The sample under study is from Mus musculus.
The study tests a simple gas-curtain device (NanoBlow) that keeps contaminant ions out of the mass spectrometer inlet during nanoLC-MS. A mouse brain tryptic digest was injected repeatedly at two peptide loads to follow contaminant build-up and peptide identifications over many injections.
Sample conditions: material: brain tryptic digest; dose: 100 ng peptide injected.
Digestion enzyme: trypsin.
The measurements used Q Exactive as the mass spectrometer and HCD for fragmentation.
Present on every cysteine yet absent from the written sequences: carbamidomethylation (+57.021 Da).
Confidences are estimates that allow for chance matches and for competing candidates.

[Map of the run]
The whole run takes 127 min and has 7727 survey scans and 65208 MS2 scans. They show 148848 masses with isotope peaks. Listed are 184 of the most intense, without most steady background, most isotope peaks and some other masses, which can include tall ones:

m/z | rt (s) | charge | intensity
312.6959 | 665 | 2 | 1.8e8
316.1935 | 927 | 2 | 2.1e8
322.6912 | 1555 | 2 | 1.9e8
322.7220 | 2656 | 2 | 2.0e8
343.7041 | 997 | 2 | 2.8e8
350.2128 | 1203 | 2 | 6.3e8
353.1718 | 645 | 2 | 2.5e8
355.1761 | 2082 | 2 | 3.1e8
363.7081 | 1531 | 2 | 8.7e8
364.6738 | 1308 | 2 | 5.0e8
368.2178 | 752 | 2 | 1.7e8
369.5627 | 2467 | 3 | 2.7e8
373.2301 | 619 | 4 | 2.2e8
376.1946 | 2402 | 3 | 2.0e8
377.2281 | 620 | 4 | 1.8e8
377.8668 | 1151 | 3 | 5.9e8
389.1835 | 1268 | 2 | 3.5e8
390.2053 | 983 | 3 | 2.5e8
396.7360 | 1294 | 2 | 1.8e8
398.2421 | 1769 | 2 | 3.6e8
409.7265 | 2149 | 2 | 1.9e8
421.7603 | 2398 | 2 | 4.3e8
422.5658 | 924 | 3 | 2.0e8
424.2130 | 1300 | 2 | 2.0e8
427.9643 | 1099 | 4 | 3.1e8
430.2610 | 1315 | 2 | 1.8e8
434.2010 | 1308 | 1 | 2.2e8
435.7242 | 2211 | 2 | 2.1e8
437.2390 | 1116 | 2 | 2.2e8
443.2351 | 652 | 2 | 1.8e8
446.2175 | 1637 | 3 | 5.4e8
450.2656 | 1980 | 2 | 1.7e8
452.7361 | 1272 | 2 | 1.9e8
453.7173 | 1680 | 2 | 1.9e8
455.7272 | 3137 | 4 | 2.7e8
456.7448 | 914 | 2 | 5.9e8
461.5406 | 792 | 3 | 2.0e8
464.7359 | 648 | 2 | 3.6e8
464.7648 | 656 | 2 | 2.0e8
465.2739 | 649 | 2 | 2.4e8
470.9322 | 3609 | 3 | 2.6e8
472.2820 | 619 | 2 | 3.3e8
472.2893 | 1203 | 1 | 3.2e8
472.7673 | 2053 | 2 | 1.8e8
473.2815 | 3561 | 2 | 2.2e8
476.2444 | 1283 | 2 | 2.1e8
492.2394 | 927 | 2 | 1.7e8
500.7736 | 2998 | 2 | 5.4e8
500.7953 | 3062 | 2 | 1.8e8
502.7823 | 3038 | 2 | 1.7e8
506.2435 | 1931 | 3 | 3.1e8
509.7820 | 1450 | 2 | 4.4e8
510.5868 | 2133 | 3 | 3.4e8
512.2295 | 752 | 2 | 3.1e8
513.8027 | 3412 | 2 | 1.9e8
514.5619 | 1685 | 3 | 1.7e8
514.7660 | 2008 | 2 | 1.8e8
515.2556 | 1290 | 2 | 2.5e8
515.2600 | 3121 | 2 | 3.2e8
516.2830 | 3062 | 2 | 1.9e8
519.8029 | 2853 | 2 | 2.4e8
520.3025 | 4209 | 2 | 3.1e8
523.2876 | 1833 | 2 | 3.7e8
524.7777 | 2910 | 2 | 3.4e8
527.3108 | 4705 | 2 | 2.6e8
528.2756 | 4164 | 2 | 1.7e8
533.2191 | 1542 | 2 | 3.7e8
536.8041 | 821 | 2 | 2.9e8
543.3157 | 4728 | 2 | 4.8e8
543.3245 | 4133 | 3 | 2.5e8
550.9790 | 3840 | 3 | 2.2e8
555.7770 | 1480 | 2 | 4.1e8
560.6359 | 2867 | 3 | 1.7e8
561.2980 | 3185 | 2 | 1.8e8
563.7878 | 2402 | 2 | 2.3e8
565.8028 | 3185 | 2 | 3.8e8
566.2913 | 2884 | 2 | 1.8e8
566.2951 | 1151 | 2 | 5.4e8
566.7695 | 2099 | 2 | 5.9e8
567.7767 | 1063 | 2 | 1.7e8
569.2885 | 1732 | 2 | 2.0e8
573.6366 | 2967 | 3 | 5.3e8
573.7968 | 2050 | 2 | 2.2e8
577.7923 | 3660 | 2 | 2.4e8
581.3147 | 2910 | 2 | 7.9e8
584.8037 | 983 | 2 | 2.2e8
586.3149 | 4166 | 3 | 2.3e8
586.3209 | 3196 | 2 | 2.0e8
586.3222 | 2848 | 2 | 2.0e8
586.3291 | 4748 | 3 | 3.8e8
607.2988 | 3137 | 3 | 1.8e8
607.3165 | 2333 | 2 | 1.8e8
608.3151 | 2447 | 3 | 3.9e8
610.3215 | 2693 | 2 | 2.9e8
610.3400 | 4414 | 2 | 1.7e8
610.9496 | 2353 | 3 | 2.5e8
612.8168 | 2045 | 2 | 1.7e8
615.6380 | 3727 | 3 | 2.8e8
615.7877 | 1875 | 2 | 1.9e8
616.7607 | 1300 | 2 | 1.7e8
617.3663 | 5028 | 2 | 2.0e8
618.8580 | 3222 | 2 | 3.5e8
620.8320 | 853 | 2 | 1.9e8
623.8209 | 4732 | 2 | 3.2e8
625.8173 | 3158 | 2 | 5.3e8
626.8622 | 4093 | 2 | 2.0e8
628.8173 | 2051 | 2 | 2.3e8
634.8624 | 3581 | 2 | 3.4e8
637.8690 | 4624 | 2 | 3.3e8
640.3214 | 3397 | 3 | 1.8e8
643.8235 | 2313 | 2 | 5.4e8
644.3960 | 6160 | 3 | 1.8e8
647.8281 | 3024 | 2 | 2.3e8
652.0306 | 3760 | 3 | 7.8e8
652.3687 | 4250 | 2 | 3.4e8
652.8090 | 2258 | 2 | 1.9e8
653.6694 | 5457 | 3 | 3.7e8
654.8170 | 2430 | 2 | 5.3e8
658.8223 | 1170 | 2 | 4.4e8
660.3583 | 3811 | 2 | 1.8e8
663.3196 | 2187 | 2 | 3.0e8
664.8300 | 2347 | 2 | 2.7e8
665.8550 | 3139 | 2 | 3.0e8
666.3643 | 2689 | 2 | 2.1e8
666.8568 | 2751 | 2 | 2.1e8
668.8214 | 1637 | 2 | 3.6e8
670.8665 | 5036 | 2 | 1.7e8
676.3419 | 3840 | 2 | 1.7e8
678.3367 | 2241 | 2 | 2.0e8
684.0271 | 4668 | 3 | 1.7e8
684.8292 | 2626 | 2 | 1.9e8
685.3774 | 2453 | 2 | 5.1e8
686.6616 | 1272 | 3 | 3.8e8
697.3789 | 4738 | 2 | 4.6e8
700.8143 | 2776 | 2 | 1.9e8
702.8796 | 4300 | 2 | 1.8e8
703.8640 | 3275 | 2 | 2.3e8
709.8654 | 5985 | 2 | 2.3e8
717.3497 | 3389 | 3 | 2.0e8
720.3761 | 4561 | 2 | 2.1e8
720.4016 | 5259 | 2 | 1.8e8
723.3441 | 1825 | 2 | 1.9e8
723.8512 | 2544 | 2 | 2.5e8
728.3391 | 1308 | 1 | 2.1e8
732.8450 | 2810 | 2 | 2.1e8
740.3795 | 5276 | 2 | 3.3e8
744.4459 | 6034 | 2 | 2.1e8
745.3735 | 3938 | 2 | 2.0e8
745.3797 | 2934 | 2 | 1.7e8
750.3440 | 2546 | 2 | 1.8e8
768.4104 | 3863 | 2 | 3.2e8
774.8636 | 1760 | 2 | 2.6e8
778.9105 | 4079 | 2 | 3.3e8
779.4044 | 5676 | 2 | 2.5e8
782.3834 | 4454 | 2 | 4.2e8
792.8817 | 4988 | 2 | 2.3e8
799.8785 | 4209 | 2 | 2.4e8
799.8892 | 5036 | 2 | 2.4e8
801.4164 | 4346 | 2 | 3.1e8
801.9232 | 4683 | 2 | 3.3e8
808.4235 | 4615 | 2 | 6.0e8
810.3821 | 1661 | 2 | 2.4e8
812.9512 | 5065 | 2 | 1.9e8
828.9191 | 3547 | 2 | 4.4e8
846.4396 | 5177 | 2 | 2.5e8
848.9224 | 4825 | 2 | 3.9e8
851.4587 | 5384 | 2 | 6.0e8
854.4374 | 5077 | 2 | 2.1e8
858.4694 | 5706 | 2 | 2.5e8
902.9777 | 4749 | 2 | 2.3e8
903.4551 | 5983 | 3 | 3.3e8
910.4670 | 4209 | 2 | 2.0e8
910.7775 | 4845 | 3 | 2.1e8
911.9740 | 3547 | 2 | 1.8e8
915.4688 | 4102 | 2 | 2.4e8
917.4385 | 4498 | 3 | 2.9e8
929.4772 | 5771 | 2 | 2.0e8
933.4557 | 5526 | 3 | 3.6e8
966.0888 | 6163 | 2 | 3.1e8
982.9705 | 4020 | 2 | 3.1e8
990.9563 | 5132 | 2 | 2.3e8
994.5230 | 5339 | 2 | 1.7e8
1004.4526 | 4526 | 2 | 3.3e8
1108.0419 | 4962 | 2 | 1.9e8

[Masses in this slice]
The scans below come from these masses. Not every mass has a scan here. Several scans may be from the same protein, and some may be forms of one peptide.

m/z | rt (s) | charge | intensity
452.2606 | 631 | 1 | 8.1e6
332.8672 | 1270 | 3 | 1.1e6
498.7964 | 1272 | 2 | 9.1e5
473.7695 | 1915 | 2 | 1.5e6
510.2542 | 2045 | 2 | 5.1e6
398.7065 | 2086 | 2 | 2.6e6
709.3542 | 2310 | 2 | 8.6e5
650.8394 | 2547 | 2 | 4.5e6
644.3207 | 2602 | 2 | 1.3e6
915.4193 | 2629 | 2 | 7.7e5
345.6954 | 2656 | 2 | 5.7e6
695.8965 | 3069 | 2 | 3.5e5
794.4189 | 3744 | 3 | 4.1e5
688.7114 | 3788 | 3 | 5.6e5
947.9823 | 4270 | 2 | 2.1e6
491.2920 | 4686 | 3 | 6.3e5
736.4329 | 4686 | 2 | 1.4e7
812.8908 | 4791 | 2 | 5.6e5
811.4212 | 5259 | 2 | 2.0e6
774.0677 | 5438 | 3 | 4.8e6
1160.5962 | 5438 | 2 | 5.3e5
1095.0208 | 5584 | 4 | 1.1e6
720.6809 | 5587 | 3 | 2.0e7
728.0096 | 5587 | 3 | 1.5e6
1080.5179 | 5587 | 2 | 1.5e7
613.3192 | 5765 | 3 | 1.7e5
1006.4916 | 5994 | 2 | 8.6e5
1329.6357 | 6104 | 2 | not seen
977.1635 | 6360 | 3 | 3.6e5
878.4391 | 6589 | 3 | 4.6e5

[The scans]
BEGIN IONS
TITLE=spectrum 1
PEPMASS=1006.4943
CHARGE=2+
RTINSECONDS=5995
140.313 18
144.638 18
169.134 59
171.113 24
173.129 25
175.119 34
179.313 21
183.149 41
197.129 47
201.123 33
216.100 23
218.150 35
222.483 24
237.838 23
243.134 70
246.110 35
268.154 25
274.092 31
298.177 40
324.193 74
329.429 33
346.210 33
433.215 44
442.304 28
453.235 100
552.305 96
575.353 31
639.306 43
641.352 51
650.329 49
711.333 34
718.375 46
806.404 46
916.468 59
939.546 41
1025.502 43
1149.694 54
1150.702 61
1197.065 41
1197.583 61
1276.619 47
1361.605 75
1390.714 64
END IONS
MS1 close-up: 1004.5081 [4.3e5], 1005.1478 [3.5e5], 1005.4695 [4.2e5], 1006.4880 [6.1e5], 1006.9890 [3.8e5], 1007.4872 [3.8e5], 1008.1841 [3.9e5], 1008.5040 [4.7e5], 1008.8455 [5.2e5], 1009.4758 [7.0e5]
Match: [-17.0265]-QVLEVVSQDDPTWWQAK - 99%
Peak identities:
- y2-NH3, 201.12
- y2, 218.15
- b3, 324.19
- y3, 346.21
- b4, 453.24
- b5, 552.31
- y5, 718.38
- y7, 916.47
- b12-H2O, 1276.62
- y11, 1361.61

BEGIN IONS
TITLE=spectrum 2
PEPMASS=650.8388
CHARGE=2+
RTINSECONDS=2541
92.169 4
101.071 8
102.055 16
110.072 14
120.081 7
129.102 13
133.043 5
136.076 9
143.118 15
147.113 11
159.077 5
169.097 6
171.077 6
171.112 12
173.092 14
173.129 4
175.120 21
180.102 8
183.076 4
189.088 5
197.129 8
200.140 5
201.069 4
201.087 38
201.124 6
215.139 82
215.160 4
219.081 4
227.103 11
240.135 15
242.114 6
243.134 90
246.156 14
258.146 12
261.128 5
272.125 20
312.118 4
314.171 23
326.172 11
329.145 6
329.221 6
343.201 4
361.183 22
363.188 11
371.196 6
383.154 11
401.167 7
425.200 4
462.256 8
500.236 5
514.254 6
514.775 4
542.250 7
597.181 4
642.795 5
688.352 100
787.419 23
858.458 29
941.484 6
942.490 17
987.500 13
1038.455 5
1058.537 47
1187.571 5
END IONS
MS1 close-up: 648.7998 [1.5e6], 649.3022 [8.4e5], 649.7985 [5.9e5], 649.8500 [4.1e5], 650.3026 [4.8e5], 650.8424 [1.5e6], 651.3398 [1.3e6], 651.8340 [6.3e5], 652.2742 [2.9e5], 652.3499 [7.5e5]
Match: LEAEAVPEVSEK - 99%
Peak identities:
- imm. E, 102.06
- y1-H2O, 129.10
- int AV-CO, 143.12
- y1, 147.11
- int AV, 171.11
- int EA-CO, 173.09
- int EA-H2O, 183.08
- int VP, 197.13
- int EA, 201.09
- a2, 215.14
- int PE, 227.10
- b2, 243.13
- y2-H2O, 258.15
- int AEA, 272.13
- b3, 314.17
- int VPE, 326.17
- y3, 363.19
- int AEAV, 371.20
- int EAEA, 401.17
- b4-H2O, 425.20
- y4, 462.26
- b5, 514.25
- int PEVSE, 542.25
- y6, 688.35
- y7, 787.42
- y8, 858.46
- y9, 987.50
- y10, 1058.54
- y11, 1187.57

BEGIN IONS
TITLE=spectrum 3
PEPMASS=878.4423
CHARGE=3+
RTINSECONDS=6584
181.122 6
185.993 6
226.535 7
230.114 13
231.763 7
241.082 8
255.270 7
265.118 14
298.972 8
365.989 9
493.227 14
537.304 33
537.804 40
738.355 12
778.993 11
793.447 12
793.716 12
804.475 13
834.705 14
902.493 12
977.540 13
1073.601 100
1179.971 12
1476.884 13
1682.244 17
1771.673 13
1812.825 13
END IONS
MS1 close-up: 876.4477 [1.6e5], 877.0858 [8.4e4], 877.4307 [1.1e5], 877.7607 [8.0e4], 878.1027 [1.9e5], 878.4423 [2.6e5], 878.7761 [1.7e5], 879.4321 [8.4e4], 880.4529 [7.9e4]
Match: not identified

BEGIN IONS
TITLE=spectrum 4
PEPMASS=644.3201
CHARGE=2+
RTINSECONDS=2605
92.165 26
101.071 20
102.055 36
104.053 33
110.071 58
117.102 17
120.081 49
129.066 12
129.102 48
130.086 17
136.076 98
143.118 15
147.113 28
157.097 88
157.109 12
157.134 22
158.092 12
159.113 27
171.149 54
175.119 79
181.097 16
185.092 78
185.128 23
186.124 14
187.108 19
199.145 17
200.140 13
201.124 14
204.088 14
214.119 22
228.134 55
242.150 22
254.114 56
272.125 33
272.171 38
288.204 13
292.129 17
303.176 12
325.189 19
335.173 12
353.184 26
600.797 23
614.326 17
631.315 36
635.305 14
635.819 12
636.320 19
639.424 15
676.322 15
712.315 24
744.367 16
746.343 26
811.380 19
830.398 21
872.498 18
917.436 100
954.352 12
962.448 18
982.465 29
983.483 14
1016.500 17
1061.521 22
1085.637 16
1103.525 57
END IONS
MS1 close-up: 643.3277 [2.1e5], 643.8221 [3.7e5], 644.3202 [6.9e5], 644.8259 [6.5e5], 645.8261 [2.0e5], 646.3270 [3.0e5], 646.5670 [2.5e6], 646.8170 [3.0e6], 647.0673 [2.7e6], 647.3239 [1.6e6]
Match: SPSVSSEYYIR - 99%
Peak identities:
- imm. E, 102.06
- imm. Y, 136.08
- a2, 157.10
- y1-H2O, 157.11
- y1-NH3, 158.09
- y1, 175.12
- b2, 185.09
- b3-H2O, 254.11
- b3, 272.13
- y2, 288.20
- b4-H2O, 353.18
- y10²⁺, 600.80
- y4, 614.33
- p-H2O²⁺, 635.31
- y6, 830.40
- y7, 917.44
- y8, 1016.50
- y9, 1103.53

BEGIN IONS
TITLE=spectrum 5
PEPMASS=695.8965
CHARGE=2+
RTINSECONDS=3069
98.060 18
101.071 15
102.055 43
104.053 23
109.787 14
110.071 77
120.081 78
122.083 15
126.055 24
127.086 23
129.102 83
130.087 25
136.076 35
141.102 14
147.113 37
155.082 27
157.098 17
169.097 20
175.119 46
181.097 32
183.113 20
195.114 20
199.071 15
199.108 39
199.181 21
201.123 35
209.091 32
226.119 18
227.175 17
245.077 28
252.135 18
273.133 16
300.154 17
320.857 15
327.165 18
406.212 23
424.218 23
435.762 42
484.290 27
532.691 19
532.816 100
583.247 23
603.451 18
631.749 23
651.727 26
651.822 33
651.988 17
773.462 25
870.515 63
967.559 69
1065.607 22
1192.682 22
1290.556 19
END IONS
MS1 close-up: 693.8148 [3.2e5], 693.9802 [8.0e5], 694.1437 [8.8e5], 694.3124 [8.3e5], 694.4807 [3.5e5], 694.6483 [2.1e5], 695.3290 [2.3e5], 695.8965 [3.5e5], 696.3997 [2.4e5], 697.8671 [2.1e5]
Match: TPAGPPPPPPPPLR - 90%
Peak identities:
- y1, 175.12
- b2-H2O, 181.10
- b2, 199.11
- int PAG, 226.12
- b3-H2O, 252.14
- b4, 327.17
- b5-H2O, 406.21
- b5, 424.22
- y8²⁺, 435.76
- y9²⁺, 484.29
- y10²⁺, 532.82
- y7, 773.46
- y8, 870.52
- y9, 967.56
- y12, 1192.68

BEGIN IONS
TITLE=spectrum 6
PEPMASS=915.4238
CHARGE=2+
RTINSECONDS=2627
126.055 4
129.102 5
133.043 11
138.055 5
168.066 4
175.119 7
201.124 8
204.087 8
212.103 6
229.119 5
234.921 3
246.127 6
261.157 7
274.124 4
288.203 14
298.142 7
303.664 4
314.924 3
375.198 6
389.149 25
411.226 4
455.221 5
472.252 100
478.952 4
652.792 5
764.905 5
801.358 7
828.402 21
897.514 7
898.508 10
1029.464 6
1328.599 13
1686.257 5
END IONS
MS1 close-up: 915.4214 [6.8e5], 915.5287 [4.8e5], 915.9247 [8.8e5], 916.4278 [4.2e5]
Match: DICIGNQSNPCVPNNK - 99%
Peak identities:
- y1-H2O, 129.10
- imm. C(cam), 133.04
- a2, 201.12
- int NP, 212.10
- b2, 229.12
- int IC-CO, 246.13
- y2, 261.16
- int IC, 274.12
- y3, 375.20
- b3, 389.15
- y4-NH3, 455.22
- y4, 472.25
- b7, 801.36
- y7, 828.40
- y9, 1029.46
- y12, 1328.60

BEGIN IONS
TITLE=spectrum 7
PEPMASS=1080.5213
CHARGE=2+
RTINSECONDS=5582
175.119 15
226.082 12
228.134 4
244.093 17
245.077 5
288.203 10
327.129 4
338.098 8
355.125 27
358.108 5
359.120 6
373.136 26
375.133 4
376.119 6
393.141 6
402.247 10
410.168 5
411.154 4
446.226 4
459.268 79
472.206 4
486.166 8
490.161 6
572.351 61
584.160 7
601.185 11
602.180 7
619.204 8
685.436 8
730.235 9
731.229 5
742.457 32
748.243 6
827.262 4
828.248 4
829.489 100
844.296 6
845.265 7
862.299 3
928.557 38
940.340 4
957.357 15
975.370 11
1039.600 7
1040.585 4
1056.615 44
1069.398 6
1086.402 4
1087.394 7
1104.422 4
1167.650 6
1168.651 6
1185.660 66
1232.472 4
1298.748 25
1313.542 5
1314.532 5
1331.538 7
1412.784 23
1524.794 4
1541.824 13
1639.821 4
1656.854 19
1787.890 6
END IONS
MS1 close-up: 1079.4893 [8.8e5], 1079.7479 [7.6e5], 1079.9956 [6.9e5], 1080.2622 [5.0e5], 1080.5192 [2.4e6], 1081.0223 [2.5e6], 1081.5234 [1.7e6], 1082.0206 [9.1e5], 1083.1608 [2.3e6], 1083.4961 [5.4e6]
Match: ENEMDENLEQVSGIIGNLR - 99%
Peak identities:
- y1, 175.12
- b2-H2O, 226.08
- int NL, 228.13
- b2, 244.09
- int DE, 245.08
- y2, 288.20
- b3-H2O, 355.13
- int EMD-H2O, 358.11
- int DEN, 359.12
- b3, 373.14
- int NEM, 375.13
- int EMD, 376.12
- y3, 402.25
- y4, 459.27
- int DENL, 472.21
- b4-H2O, 486.17
- int NEMD, 490.16
- y5, 572.35
- b5-NH3, 602.18
- b5, 619.20
- y6, 685.44
- b6-H2O, 730.24
- y7, 742.46
- b6, 748.24
- y8, 829.49
- b7-NH3, 845.27
- y9, 928.56
- b8-H2O, 957.36
- b8, 975.37
- y10, 1056.62
- b9-H2O, 1086.40
- b9-NH3, 1087.39
- b9, 1104.42
- y11-H2O, 1167.65
- y11-H2O 13C, 1168.65
- y11, 1185.66
- b10, 1232.47
- y12, 1298.75
- b11-H2O, 1313.54
- b11, 1331.54
- y13, 1412.78
- y14-NH3, 1524.79
- y14, 1541.82
- y15-NH3, 1639.82
- y15, 1656.85
- y16, 1787.89

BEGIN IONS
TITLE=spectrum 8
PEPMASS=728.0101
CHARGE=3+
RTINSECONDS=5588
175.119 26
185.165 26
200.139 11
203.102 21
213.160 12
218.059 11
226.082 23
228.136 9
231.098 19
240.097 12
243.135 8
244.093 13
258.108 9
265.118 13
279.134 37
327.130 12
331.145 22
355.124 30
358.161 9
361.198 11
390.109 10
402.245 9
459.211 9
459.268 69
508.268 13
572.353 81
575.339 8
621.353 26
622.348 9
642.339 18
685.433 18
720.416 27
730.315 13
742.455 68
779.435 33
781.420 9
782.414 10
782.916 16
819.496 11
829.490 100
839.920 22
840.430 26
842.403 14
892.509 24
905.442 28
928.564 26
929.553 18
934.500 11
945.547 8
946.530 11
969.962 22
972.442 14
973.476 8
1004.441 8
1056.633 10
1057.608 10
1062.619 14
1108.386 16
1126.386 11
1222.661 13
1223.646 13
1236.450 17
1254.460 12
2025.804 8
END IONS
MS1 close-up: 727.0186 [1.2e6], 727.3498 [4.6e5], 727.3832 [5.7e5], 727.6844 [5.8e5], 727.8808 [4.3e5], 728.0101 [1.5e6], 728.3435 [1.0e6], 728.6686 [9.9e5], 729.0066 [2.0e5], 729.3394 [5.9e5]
Against scan 7, the neutral mass is about 21.98 Da heavier. The peaks in common include scan 7's y3, y4, y5, y6, y7, y8, y9 and y10. Shifted by that mass: scan 7's b9 to 1126.39, b10 to 1254.46.
Match: ENEMDENLEQVSGIIGNLR, carrying a sodium ion in place of a proton (+21.982 Da) at an undetermined site - 90%
Peak identities:
- y1, 175.12
- int NL-CO, 200.14
- b2-H2O, 226.08
- int NL, 228.14
- int EQ-H2O, 240.10
- int LE, 243.14
- b2, 244.09
- int EQ, 258.11
- b3-H2O, 355.12
- y3, 402.25
- y4, 459.27
- y5, 572.35
- y6, 685.43
- y7, 742.46
- y14²⁺, 782.41
- y14²⁺ 13C, 782.92
- y8, 829.49
- y15²⁺, 839.92
- y15²⁺ 13C, 840.43
- y16²⁺, 905.44
- y9, 928.56
- y17²⁺, 969.96
- y10, 1056.63
- b9-H2O, 1108.39
- b9, 1126.39
- b10-H2O, 1236.45
- b10, 1254.46

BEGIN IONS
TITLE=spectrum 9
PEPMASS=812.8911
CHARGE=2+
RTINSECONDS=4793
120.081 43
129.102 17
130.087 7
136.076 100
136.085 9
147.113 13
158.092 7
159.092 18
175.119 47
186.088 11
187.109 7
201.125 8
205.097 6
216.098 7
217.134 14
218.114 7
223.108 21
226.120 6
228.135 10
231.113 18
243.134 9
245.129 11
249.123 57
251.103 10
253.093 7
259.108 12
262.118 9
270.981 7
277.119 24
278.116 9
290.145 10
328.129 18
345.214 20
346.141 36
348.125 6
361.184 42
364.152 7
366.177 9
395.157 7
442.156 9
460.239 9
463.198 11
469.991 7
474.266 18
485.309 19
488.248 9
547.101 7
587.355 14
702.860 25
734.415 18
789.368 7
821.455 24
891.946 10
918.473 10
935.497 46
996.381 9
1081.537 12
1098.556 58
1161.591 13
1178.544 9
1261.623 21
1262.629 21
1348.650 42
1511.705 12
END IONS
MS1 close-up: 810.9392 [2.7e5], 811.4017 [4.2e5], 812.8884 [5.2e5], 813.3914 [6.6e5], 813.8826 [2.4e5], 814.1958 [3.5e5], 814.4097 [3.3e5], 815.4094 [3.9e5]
Match: EFSYYNSFLIADR - 99%
Peak identities:
- imm. F, 120.08
- imm. Y, 136.08
- y1-NH3, 158.09
- y1, 175.12
- int SY-CO, 223.11
- a2, 249.12
- int SY, 251.10
- b2-H2O, 259.11
- b2, 277.12
- int YN, 278.12
- y2, 290.15
- b3-H2O, 346.14
- y3, 361.18
- b3, 364.15
- y4, 474.27
- y5, 587.36
- y6, 734.42
- y7, 821.46
- y8-NH3, 918.47
- y8, 935.50
- y9-NH3, 1081.54
- y9, 1098.56
- y10, 1261.62
- y10 13C, 1262.63
- y11, 1348.65

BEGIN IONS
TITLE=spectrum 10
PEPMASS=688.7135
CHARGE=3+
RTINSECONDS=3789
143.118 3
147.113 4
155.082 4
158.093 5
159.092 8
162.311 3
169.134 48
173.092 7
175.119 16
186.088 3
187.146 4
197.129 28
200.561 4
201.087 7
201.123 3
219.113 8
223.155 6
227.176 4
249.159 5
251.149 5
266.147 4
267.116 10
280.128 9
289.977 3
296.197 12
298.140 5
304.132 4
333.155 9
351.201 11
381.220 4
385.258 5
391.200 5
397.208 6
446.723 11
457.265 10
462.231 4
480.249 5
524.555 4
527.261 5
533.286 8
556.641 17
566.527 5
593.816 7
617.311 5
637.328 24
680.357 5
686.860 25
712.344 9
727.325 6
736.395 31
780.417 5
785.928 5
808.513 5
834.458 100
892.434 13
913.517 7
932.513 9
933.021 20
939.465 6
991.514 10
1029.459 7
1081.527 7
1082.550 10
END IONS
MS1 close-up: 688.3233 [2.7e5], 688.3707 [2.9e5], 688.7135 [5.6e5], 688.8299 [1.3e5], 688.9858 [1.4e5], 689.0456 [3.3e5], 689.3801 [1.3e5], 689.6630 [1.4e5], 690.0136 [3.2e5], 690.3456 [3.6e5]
Match: EAPVPVVVSSADGDTVRPLR - 99%
Peak identities:
- y1-NH3, 158.09
- int PV-CO, 169.13
- a2, 173.09
- y1, 175.12
- int PV, 197.13
- b2, 201.09
- int TV, 201.12
- b3-H2O, 280.13
- int VPV, 296.20
- b3, 298.14
- y3, 385.26
- b4, 397.21
- y8²⁺, 457.27
- y11²⁺, 593.82
- y12²⁺, 637.33
- y13²⁺, 686.86
- y14²⁺, 736.40
- y15²⁺, 785.93
- y16²⁺, 834.46
- y8, 913.52
- y18²⁺, 932.51
- y18²⁺ 13C, 933.02
- y10-NH3, 1082.55

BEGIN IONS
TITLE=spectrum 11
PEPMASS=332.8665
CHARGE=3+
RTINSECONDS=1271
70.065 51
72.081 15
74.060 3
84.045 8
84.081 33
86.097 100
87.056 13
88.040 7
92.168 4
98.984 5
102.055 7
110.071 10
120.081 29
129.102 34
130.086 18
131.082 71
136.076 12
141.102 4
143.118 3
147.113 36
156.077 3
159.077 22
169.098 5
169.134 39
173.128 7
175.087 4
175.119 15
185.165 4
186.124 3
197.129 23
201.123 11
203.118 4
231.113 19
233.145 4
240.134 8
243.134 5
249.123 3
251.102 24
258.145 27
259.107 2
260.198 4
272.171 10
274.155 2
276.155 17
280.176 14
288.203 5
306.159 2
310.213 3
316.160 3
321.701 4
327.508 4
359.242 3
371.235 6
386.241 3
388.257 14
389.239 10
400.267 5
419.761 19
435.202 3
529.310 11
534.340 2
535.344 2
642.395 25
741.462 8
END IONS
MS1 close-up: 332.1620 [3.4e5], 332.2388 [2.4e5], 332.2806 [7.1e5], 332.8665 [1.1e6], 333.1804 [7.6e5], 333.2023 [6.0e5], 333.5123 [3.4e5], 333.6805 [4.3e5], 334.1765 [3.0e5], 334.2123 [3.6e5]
Match: SAPVIEKPR - 99%
Peak identities:
- imm. P, 70.07
- imm. V, 72.08
- imm. E-H2O, 84.05
- imm. K-NH3, 84.08
- imm. L/I, 86.10
- imm. E, 102.06
- a2, 131.08
- int AP-CO, 141.10
- b2, 159.08
- int AP, 169.10
- int PV-CO, 169.13
- y1, 175.12
- int PV, 197.13
- int EK-H2O, 240.13
- int IE, 243.13
- int EK, 258.15
- y2, 272.17
- y7³⁺, 280.18
- int PVI, 310.21
- y5²⁺, 321.70
- y6²⁺, 371.24
- y3, 400.27
- y7²⁺, 419.76
- y4, 529.31
- y5, 642.40
- y6, 741.46

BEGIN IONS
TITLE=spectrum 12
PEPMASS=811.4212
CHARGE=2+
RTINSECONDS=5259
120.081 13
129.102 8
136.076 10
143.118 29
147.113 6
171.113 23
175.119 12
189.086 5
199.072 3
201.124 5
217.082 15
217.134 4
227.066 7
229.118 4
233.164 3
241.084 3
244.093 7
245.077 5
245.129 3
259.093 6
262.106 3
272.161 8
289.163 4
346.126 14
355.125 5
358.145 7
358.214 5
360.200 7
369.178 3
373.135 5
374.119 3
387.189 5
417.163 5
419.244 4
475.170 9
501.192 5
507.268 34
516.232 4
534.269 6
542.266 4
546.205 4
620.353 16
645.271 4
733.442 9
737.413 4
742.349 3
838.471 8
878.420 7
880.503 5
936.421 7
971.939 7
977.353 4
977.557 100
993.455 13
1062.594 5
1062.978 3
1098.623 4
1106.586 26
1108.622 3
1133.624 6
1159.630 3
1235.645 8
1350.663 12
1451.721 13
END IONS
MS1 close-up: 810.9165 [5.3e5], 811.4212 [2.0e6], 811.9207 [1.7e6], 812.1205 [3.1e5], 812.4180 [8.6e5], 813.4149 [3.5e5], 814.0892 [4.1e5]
Match: AVTDEEPFLIFANR - 99%
Peak identities:
- imm. F, 120.08
- a2, 143.12
- b2, 171.11
- y1, 175.12
- int TD-CO, 189.09
- int TD-H2O, 199.07
- int VT, 201.12
- int TD, 217.08
- int PF-CO, 217.13
- int DE-H2O, 227.07
- int EE-H2O, 241.08
- int DE, 245.08
- int PF, 245.13
- int EE, 259.09
- b3, 272.16
- y2, 289.16
- int TDE, 346.13
- int PFL, 358.21
- y3, 360.20
- b4-H2O, 369.18
- int DEE, 374.12
- b4, 387.19
- int TDEE, 475.17
- y4, 507.27
- b5, 516.23
- y5, 620.35
- b6, 645.27
- y6, 733.44
- y7, 880.50
- y8, 977.56
- y10, 1235.65
- y11, 1350.66
- y12, 1451.72

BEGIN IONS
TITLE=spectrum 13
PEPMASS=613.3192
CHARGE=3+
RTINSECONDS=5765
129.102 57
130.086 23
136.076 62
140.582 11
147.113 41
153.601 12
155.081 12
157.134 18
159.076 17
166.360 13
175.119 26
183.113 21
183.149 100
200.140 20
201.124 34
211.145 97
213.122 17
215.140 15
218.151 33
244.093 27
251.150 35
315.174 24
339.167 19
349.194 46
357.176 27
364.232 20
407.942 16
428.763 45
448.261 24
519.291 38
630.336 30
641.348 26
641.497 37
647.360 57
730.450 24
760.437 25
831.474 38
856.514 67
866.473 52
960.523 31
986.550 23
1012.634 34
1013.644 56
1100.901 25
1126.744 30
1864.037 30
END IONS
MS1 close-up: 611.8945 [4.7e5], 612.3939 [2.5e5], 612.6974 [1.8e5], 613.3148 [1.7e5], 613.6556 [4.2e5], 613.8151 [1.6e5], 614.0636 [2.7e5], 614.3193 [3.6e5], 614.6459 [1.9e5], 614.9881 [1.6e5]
Match: ENLYGTSLEAIQAVMAK - 99%
Peak identities:
- y1-H2O, 129.10
- y1-NH3, 130.09
- imm. Y, 136.08
- y1, 147.11
- y2-H2O, 200.14
- y2-NH3, 201.12
- y2, 218.15
- b2, 244.09
- b3-H2O, 339.17
- y3, 349.19
- b3, 357.18
- y4, 448.26
- y5, 519.29
- y6-NH3, 630.34
- y6, 647.36
- y7, 760.44
- y8, 831.47
- y9, 960.52

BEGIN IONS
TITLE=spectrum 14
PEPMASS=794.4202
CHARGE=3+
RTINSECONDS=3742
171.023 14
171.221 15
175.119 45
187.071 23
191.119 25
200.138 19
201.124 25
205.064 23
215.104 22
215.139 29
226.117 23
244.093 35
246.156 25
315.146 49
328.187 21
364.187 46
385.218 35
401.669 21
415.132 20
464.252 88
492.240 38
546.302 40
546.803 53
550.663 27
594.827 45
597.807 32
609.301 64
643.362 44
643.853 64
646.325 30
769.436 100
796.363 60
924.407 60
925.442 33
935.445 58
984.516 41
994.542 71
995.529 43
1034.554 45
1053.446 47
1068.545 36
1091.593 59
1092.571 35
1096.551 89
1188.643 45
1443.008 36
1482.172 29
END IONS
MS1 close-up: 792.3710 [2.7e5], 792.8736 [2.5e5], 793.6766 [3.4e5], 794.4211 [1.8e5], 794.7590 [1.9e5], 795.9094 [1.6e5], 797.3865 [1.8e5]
Match: AGWVDNSRPLPPPPQPLGAQQR - 90%
Peak identities:
- y1, 175.12
- b3, 315.15
- y7²⁺, 385.22
- b9²⁺, 492.24
- y10²⁺, 546.30
- y10²⁺ 13C, 546.80
- y11²⁺, 594.83
- y12²⁺, 643.36
- y7, 769.44
- y18²⁺, 984.52
- y9, 994.54
- y10, 1091.59
- b10, 1096.55
- y11, 1188.64

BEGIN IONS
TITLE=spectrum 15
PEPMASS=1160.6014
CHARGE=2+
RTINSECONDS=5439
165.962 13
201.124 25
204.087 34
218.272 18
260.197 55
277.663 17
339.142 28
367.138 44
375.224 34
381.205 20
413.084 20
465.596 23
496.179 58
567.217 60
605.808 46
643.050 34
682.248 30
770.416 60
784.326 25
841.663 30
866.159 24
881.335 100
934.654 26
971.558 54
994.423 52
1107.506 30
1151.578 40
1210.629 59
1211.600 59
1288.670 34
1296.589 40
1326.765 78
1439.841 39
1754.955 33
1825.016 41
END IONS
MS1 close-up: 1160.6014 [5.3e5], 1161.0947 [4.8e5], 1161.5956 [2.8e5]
Match: N[+0.9840]GGHEADAQILELNQQLLDLK - 95%
Peak identities:
- y2, 260.20
- a4, 339.14
- b4, 367.14
- y3, 375.22
- b5, 496.18
- b6, 567.22
- b7, 682.25
- b9, 881.34
- y8, 971.56
- b10, 994.42
- b11, 1107.51
- p-H2O²⁺, 1151.58
- y11, 1326.77
- y12, 1439.84
- y16, 1825.02

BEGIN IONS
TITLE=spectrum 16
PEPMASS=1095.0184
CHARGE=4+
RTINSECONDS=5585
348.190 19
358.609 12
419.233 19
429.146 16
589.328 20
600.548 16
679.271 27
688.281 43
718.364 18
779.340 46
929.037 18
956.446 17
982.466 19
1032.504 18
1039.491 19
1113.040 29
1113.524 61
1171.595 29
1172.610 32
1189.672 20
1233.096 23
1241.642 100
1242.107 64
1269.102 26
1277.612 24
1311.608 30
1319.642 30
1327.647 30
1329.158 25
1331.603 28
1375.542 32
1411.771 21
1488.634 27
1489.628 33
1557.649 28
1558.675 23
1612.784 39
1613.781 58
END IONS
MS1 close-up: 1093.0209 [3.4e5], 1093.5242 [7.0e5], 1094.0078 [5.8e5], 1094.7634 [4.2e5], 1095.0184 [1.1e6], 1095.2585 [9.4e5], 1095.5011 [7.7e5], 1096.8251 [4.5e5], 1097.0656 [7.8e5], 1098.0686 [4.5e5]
Match: ALYACQAEHDSELSFTAGTVFDN[+0.9840]VHPSQEPGWLEGTLNGK - 50%; else ALYACQAEHDSELSFTAGTVFDNVHPSQEPGWLEGTLNGK isolated at M+1 - 25%; else ALYACQAEHDSELSFTAGTVFDNVHPSQ[+0.9840]EPGWLEGTLNGK - 10%
Peak identities (first sequence):
- b3, 348.19
- b4, 419.23
- y6, 589.33
- b12-H2O²⁺, 679.27
- b12²⁺, 688.28
- y7, 718.36
- b14-H2O²⁺, 779.34
- y18²⁺, 982.47
- y20²⁺, 1113.52
- y11, 1171.60
- y23-H2O²⁺, 1233.10
- y23²⁺, 1242.11
- y24-NH3²⁺, 1269.10
- y24²⁺, 1277.61
- y25-NH3²⁺, 1319.64
- b12, 1375.54
- b13, 1488.63
- b13 13C, 1489.63
- b14-H2O, 1557.65
- b14-NH3, 1558.68
- y15, 1612.78
- y15 13C, 1613.78

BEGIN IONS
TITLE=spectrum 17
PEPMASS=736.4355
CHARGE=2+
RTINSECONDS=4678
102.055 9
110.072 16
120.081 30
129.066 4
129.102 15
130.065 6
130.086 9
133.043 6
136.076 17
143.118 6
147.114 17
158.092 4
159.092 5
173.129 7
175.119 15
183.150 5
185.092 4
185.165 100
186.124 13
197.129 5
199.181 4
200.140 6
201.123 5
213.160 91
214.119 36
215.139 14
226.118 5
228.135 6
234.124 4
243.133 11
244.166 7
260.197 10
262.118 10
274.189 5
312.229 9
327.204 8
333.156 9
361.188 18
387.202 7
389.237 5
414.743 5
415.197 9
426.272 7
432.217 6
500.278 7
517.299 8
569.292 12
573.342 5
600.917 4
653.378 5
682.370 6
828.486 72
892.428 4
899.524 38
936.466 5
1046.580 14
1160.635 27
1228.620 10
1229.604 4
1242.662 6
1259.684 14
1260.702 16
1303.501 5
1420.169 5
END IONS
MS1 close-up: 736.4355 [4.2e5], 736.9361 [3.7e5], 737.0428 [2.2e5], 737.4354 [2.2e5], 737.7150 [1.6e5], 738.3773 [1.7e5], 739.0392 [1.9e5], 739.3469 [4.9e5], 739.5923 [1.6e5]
Match: VIVNFAPTIQEIK - 99%
Peak identities:
- imm. E, 102.06
- imm. F, 120.08
- y1-H2O, 129.10
- y1-NH3, 130.09
- y1, 147.11
- a2, 185.17
- int VN-CO, 186.12
- int TI-H2O, 197.13
- b2, 213.16
- int VN, 214.12
- int TI, 215.14
- int NF-CO, 234.12
- int EI, 243.13
- y2, 260.20
- int NF, 262.12
- b3, 312.23
- int IVN, 327.20
- int NFA, 333.16
- int VNF, 361.19
- y3, 389.24
- y7²⁺, 414.74
- b4, 426.27
- y4-NH3, 500.28
- y4, 517.30
- int PTIQE, 569.29
- b5, 573.34
- y7, 828.49
- y8, 899.52
- y9, 1046.58
- y10, 1160.64
- y11-NH3, 1242.66
- y11, 1259.68

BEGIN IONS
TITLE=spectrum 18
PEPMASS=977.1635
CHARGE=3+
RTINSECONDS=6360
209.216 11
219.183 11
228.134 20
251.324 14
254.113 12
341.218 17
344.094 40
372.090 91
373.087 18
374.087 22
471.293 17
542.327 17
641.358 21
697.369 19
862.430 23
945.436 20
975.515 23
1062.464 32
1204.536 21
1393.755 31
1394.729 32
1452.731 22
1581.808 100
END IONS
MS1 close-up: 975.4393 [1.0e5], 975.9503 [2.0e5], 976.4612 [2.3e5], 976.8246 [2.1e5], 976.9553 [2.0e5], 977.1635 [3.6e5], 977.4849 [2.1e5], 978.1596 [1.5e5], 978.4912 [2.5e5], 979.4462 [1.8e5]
Match: LNLDGSN[+0.9840]YTLLKQGLNNAVALDFDYR isolated at M+1 - 35%; else LNLDGSNYTLLKQGLNNAVALDFDYR isolated at M+2 - 15%; else another sequence or form - 50%
Peak identities (first sequence):
- b2, 228.13
- b3, 341.22
- y15²⁺, 862.43
- y17²⁺, 975.52

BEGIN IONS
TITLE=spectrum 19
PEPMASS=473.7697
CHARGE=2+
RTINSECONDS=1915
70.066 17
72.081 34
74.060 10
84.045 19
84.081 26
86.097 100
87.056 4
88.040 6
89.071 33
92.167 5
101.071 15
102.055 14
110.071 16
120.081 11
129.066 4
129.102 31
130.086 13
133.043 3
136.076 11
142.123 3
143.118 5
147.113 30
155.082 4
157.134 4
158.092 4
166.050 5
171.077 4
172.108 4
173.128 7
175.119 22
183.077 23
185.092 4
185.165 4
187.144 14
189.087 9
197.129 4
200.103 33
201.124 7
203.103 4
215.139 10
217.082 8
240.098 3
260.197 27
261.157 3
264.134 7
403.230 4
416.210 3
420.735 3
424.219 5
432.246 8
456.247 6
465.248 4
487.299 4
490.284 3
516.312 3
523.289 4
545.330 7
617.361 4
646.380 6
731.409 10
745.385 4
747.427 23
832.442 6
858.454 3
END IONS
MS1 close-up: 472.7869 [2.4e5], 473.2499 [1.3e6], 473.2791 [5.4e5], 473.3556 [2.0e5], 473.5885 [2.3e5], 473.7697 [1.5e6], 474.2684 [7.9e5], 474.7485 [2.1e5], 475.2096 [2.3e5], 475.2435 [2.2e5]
Match: AQTTLGDLK - 99%
Peak identities:
- imm. T, 74.06
- imm. Q-NH3, 84.05
- imm. K-NH3, 84.08
- imm. L/I, 86.10
- imm. D, 88.04
- imm. Q, 101.07
- y1-H2O, 129.10
- y1-NH3, 130.09
- y1, 147.11
- a2, 172.11
- b2-NH3, 183.08
- b2, 200.10
- y2, 260.20
- y4, 432.25
- p-NH3²⁺, 465.25
- y5, 545.33
- y6, 646.38
- y7, 747.43
- y8-NH3, 858.45

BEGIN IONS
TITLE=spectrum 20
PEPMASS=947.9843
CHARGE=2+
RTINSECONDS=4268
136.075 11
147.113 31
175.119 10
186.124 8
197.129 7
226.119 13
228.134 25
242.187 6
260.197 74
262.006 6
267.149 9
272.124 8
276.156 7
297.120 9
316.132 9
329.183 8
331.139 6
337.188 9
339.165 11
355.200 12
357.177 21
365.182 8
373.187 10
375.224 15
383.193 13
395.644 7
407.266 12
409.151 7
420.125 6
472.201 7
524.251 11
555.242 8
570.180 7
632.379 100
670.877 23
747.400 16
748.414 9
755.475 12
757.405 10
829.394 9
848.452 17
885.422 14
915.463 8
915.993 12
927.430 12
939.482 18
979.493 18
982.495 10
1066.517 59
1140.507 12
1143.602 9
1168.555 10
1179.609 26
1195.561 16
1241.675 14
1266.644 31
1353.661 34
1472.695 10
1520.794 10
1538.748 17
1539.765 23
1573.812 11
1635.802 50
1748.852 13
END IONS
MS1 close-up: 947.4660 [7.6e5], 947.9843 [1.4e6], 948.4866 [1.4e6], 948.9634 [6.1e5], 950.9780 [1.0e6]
Match: GGLEGQSSISMTDPQFLK - 90%
Peak identities:
- y1, 147.11
- int PQ, 226.12
- b3, 228.13
- y2-H2O, 242.19
- y2, 260.20
- a4, 329.18
- b4-H2O, 339.17
- b4, 357.18
- int PQF, 373.19
- y3, 407.27
- b6-H2O, 524.25
- y5, 632.38
- y6, 747.40
- b9, 829.39
- y7, 848.45
- y8, 979.49
- y9, 1066.52
- y10, 1179.61
- y11, 1266.64
- y12, 1353.66
- y14, 1538.75
- y14 13C, 1539.77

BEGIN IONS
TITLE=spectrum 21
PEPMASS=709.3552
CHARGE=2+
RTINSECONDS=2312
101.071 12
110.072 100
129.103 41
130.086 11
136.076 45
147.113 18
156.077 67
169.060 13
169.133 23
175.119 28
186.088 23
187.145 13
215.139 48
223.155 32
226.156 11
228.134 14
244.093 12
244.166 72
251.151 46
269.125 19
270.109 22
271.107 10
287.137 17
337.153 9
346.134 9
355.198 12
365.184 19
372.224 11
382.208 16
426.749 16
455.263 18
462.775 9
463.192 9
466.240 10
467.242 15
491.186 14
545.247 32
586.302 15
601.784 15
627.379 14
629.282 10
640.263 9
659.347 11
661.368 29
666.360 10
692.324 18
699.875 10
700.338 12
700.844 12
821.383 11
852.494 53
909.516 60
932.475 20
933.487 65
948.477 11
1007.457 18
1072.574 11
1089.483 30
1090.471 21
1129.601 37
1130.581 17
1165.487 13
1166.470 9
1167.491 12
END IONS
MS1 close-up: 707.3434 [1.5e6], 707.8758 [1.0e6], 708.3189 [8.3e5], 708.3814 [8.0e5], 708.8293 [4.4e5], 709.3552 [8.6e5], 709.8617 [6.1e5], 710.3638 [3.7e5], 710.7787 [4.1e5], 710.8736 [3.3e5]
Match: GSSGGYGPGAAALQPK - 99%
Peak identities:
- imm. Q, 101.07
- y1-H2O, 129.10
- y1-NH3, 130.09
- imm. Y, 136.08
- y1, 147.11
- y2-H2O, 226.16
- y2, 244.17
- b4-H2O, 271.11
- b5, 346.13
- y3-NH3, 355.20
- y3, 372.22
- y9²⁺, 426.75
- y10²⁺, 455.26
- b6-H2O, 491.19
- y6, 627.38
- p-NH3²⁺, 700.84
- y9, 852.49
- y10, 909.52
- y11, 1072.57
- y12, 1129.60

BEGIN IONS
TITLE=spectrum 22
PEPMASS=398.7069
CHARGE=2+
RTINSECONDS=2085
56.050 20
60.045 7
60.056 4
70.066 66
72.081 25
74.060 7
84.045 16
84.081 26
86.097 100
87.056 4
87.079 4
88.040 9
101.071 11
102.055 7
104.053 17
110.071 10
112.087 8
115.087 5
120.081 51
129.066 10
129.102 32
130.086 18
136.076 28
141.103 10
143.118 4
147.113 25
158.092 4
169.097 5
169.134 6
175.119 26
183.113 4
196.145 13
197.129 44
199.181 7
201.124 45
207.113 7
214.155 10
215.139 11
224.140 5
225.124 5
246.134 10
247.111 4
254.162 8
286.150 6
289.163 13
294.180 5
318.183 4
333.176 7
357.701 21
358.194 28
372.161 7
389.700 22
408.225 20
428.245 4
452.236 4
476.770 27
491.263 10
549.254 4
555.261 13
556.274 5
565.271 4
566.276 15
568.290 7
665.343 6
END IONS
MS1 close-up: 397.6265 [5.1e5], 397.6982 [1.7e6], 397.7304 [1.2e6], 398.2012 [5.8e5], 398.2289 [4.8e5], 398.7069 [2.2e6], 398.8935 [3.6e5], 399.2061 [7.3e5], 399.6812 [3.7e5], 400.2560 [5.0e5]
Match: QIM[+15.9949]GGFK - 99%
Peak identities:
- imm. Q-NH3, 84.05
- imm. K-NH3, 84.08
- imm. L/I, 86.10
- a1, 101.07
- imm. M, 104.05
- imm. F, 120.08
- y1-H2O, 129.10
- y1-NH3, 130.09
- y1, 147.11
- a2, 214.16
- b2-H2O, 224.14
- b2-NH3, 225.12
- y2, 294.18
- b3-NH3, 372.16
- p-H2O²⁺, 389.70
- y4, 408.23
- y5-CH4SO, 491.26
- y5, 555.26

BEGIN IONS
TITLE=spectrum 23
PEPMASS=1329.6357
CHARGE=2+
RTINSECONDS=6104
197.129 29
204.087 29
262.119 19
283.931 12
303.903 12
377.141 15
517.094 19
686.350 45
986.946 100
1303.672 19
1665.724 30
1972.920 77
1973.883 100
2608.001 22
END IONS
Match: NFDPVLPPLPDNIDEDFEEESVK - 60%; else another sequence or form - 40%
Peak identities:
- int PV, 197.13
- b2, 262.12
- b3, 377.14
- b6, 686.35
- y17²⁺, 986.95
- y14, 1665.72
- y17, 1972.92

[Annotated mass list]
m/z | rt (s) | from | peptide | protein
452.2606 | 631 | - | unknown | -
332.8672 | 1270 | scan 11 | SAPVIEKPR | Wipf2
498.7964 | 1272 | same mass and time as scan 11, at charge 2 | SAPVIEKPR | Wipf2
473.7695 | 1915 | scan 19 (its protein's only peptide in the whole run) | AQTTLGDLK | Cplx3 (rests on one peptide)
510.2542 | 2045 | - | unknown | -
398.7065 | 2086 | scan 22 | QIM[+15.9949]GGFK | Pacsin1
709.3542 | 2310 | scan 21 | GSSGGYGPGAAALQPK | Wipf2
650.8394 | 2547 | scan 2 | LEAEAVPEVSEK | Glrx3
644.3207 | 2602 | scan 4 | SPSVSSEYYIR | Lmtk3
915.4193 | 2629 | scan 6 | DICIGNQSNPCVPNNK | Grin2b
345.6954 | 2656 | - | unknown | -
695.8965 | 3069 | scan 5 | TPAGPPPPPPPPLR | Wipf2
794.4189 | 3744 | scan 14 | AGWVDNSRPLPPPPQPLGAQQR | Lmtk3
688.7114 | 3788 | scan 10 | EAPVPVVVSSADGDTVRPLR | Lmtk3
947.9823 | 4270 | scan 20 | GGLEGQSSISMTDPQFLK | Lrrc7
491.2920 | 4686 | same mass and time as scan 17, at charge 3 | VIVNFAPTIQEIK | Negr1
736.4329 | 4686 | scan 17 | VIVNFAPTIQEIK | Negr1
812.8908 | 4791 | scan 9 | EFSYYNSFLIADR | Scrn3
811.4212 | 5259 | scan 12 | AVTDEEPFLIFANR | Lrp1
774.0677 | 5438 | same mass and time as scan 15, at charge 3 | N[+0.9840]GGHEADAQILELNQQLLDLK | Mapre3
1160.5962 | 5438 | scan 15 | N[+0.9840]GGHEADAQILELNQQLLDLK | Mapre3
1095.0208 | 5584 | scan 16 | ALYACQAEHDSELSFTAGTVFDN[+0.9840]VHPSQEPGWLEGTLNGK (uncertain) | Arhgap26
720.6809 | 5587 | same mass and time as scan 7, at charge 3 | ENEMDENLEQVSGIIGNLR | Snap25
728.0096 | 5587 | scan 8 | ENEMDENLEQVSGIIGNLR + a sodium ion in place of a proton (+21.982 Da) (site open) | Snap25
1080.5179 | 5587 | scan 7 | ENEMDENLEQVSGIIGNLR | Snap25
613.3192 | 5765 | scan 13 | ENLYGTSLEAIQAVMAK | Mpp3
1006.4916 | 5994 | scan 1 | [-17.0265]-QVLEVVSQDDPTWWQAK | Mpp3
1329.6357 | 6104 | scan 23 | NFDPVLPPLPDNIDEDFEEESVK (uncertain) | Mpp3, if the peptide is right
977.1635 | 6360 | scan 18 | LNLDGSN[+0.9840]YTLLKQGLNNAVALDFDYR isolated at M+1 (only a guess) | Lrp1, if the peptide is right
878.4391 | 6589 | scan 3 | unknown | -

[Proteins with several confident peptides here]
- Scans 1 and 13: 2 peptides of MAGUK p55 subfamily member 3 (Mpp3, O88910). These scans cover residues 258-274 and 459-475 of its 568 residues. Scan 23 may belong here too.
- Scans 4, 10 and 14: 3 peptides of Serine/threonine-protein kinase LMTK3 (Lmtk3, Q5XJV6). These scans cover residues 531-541, 1109-1130 and 1272-1291 of its 1424 residues.
- Scans 5, 11 and 21: 3 peptides of WAS/WASL-interacting protein family member 2 (Wipf2, Q6PEV3). These scans cover residues 60-84 and 366-379 of its 440 residues.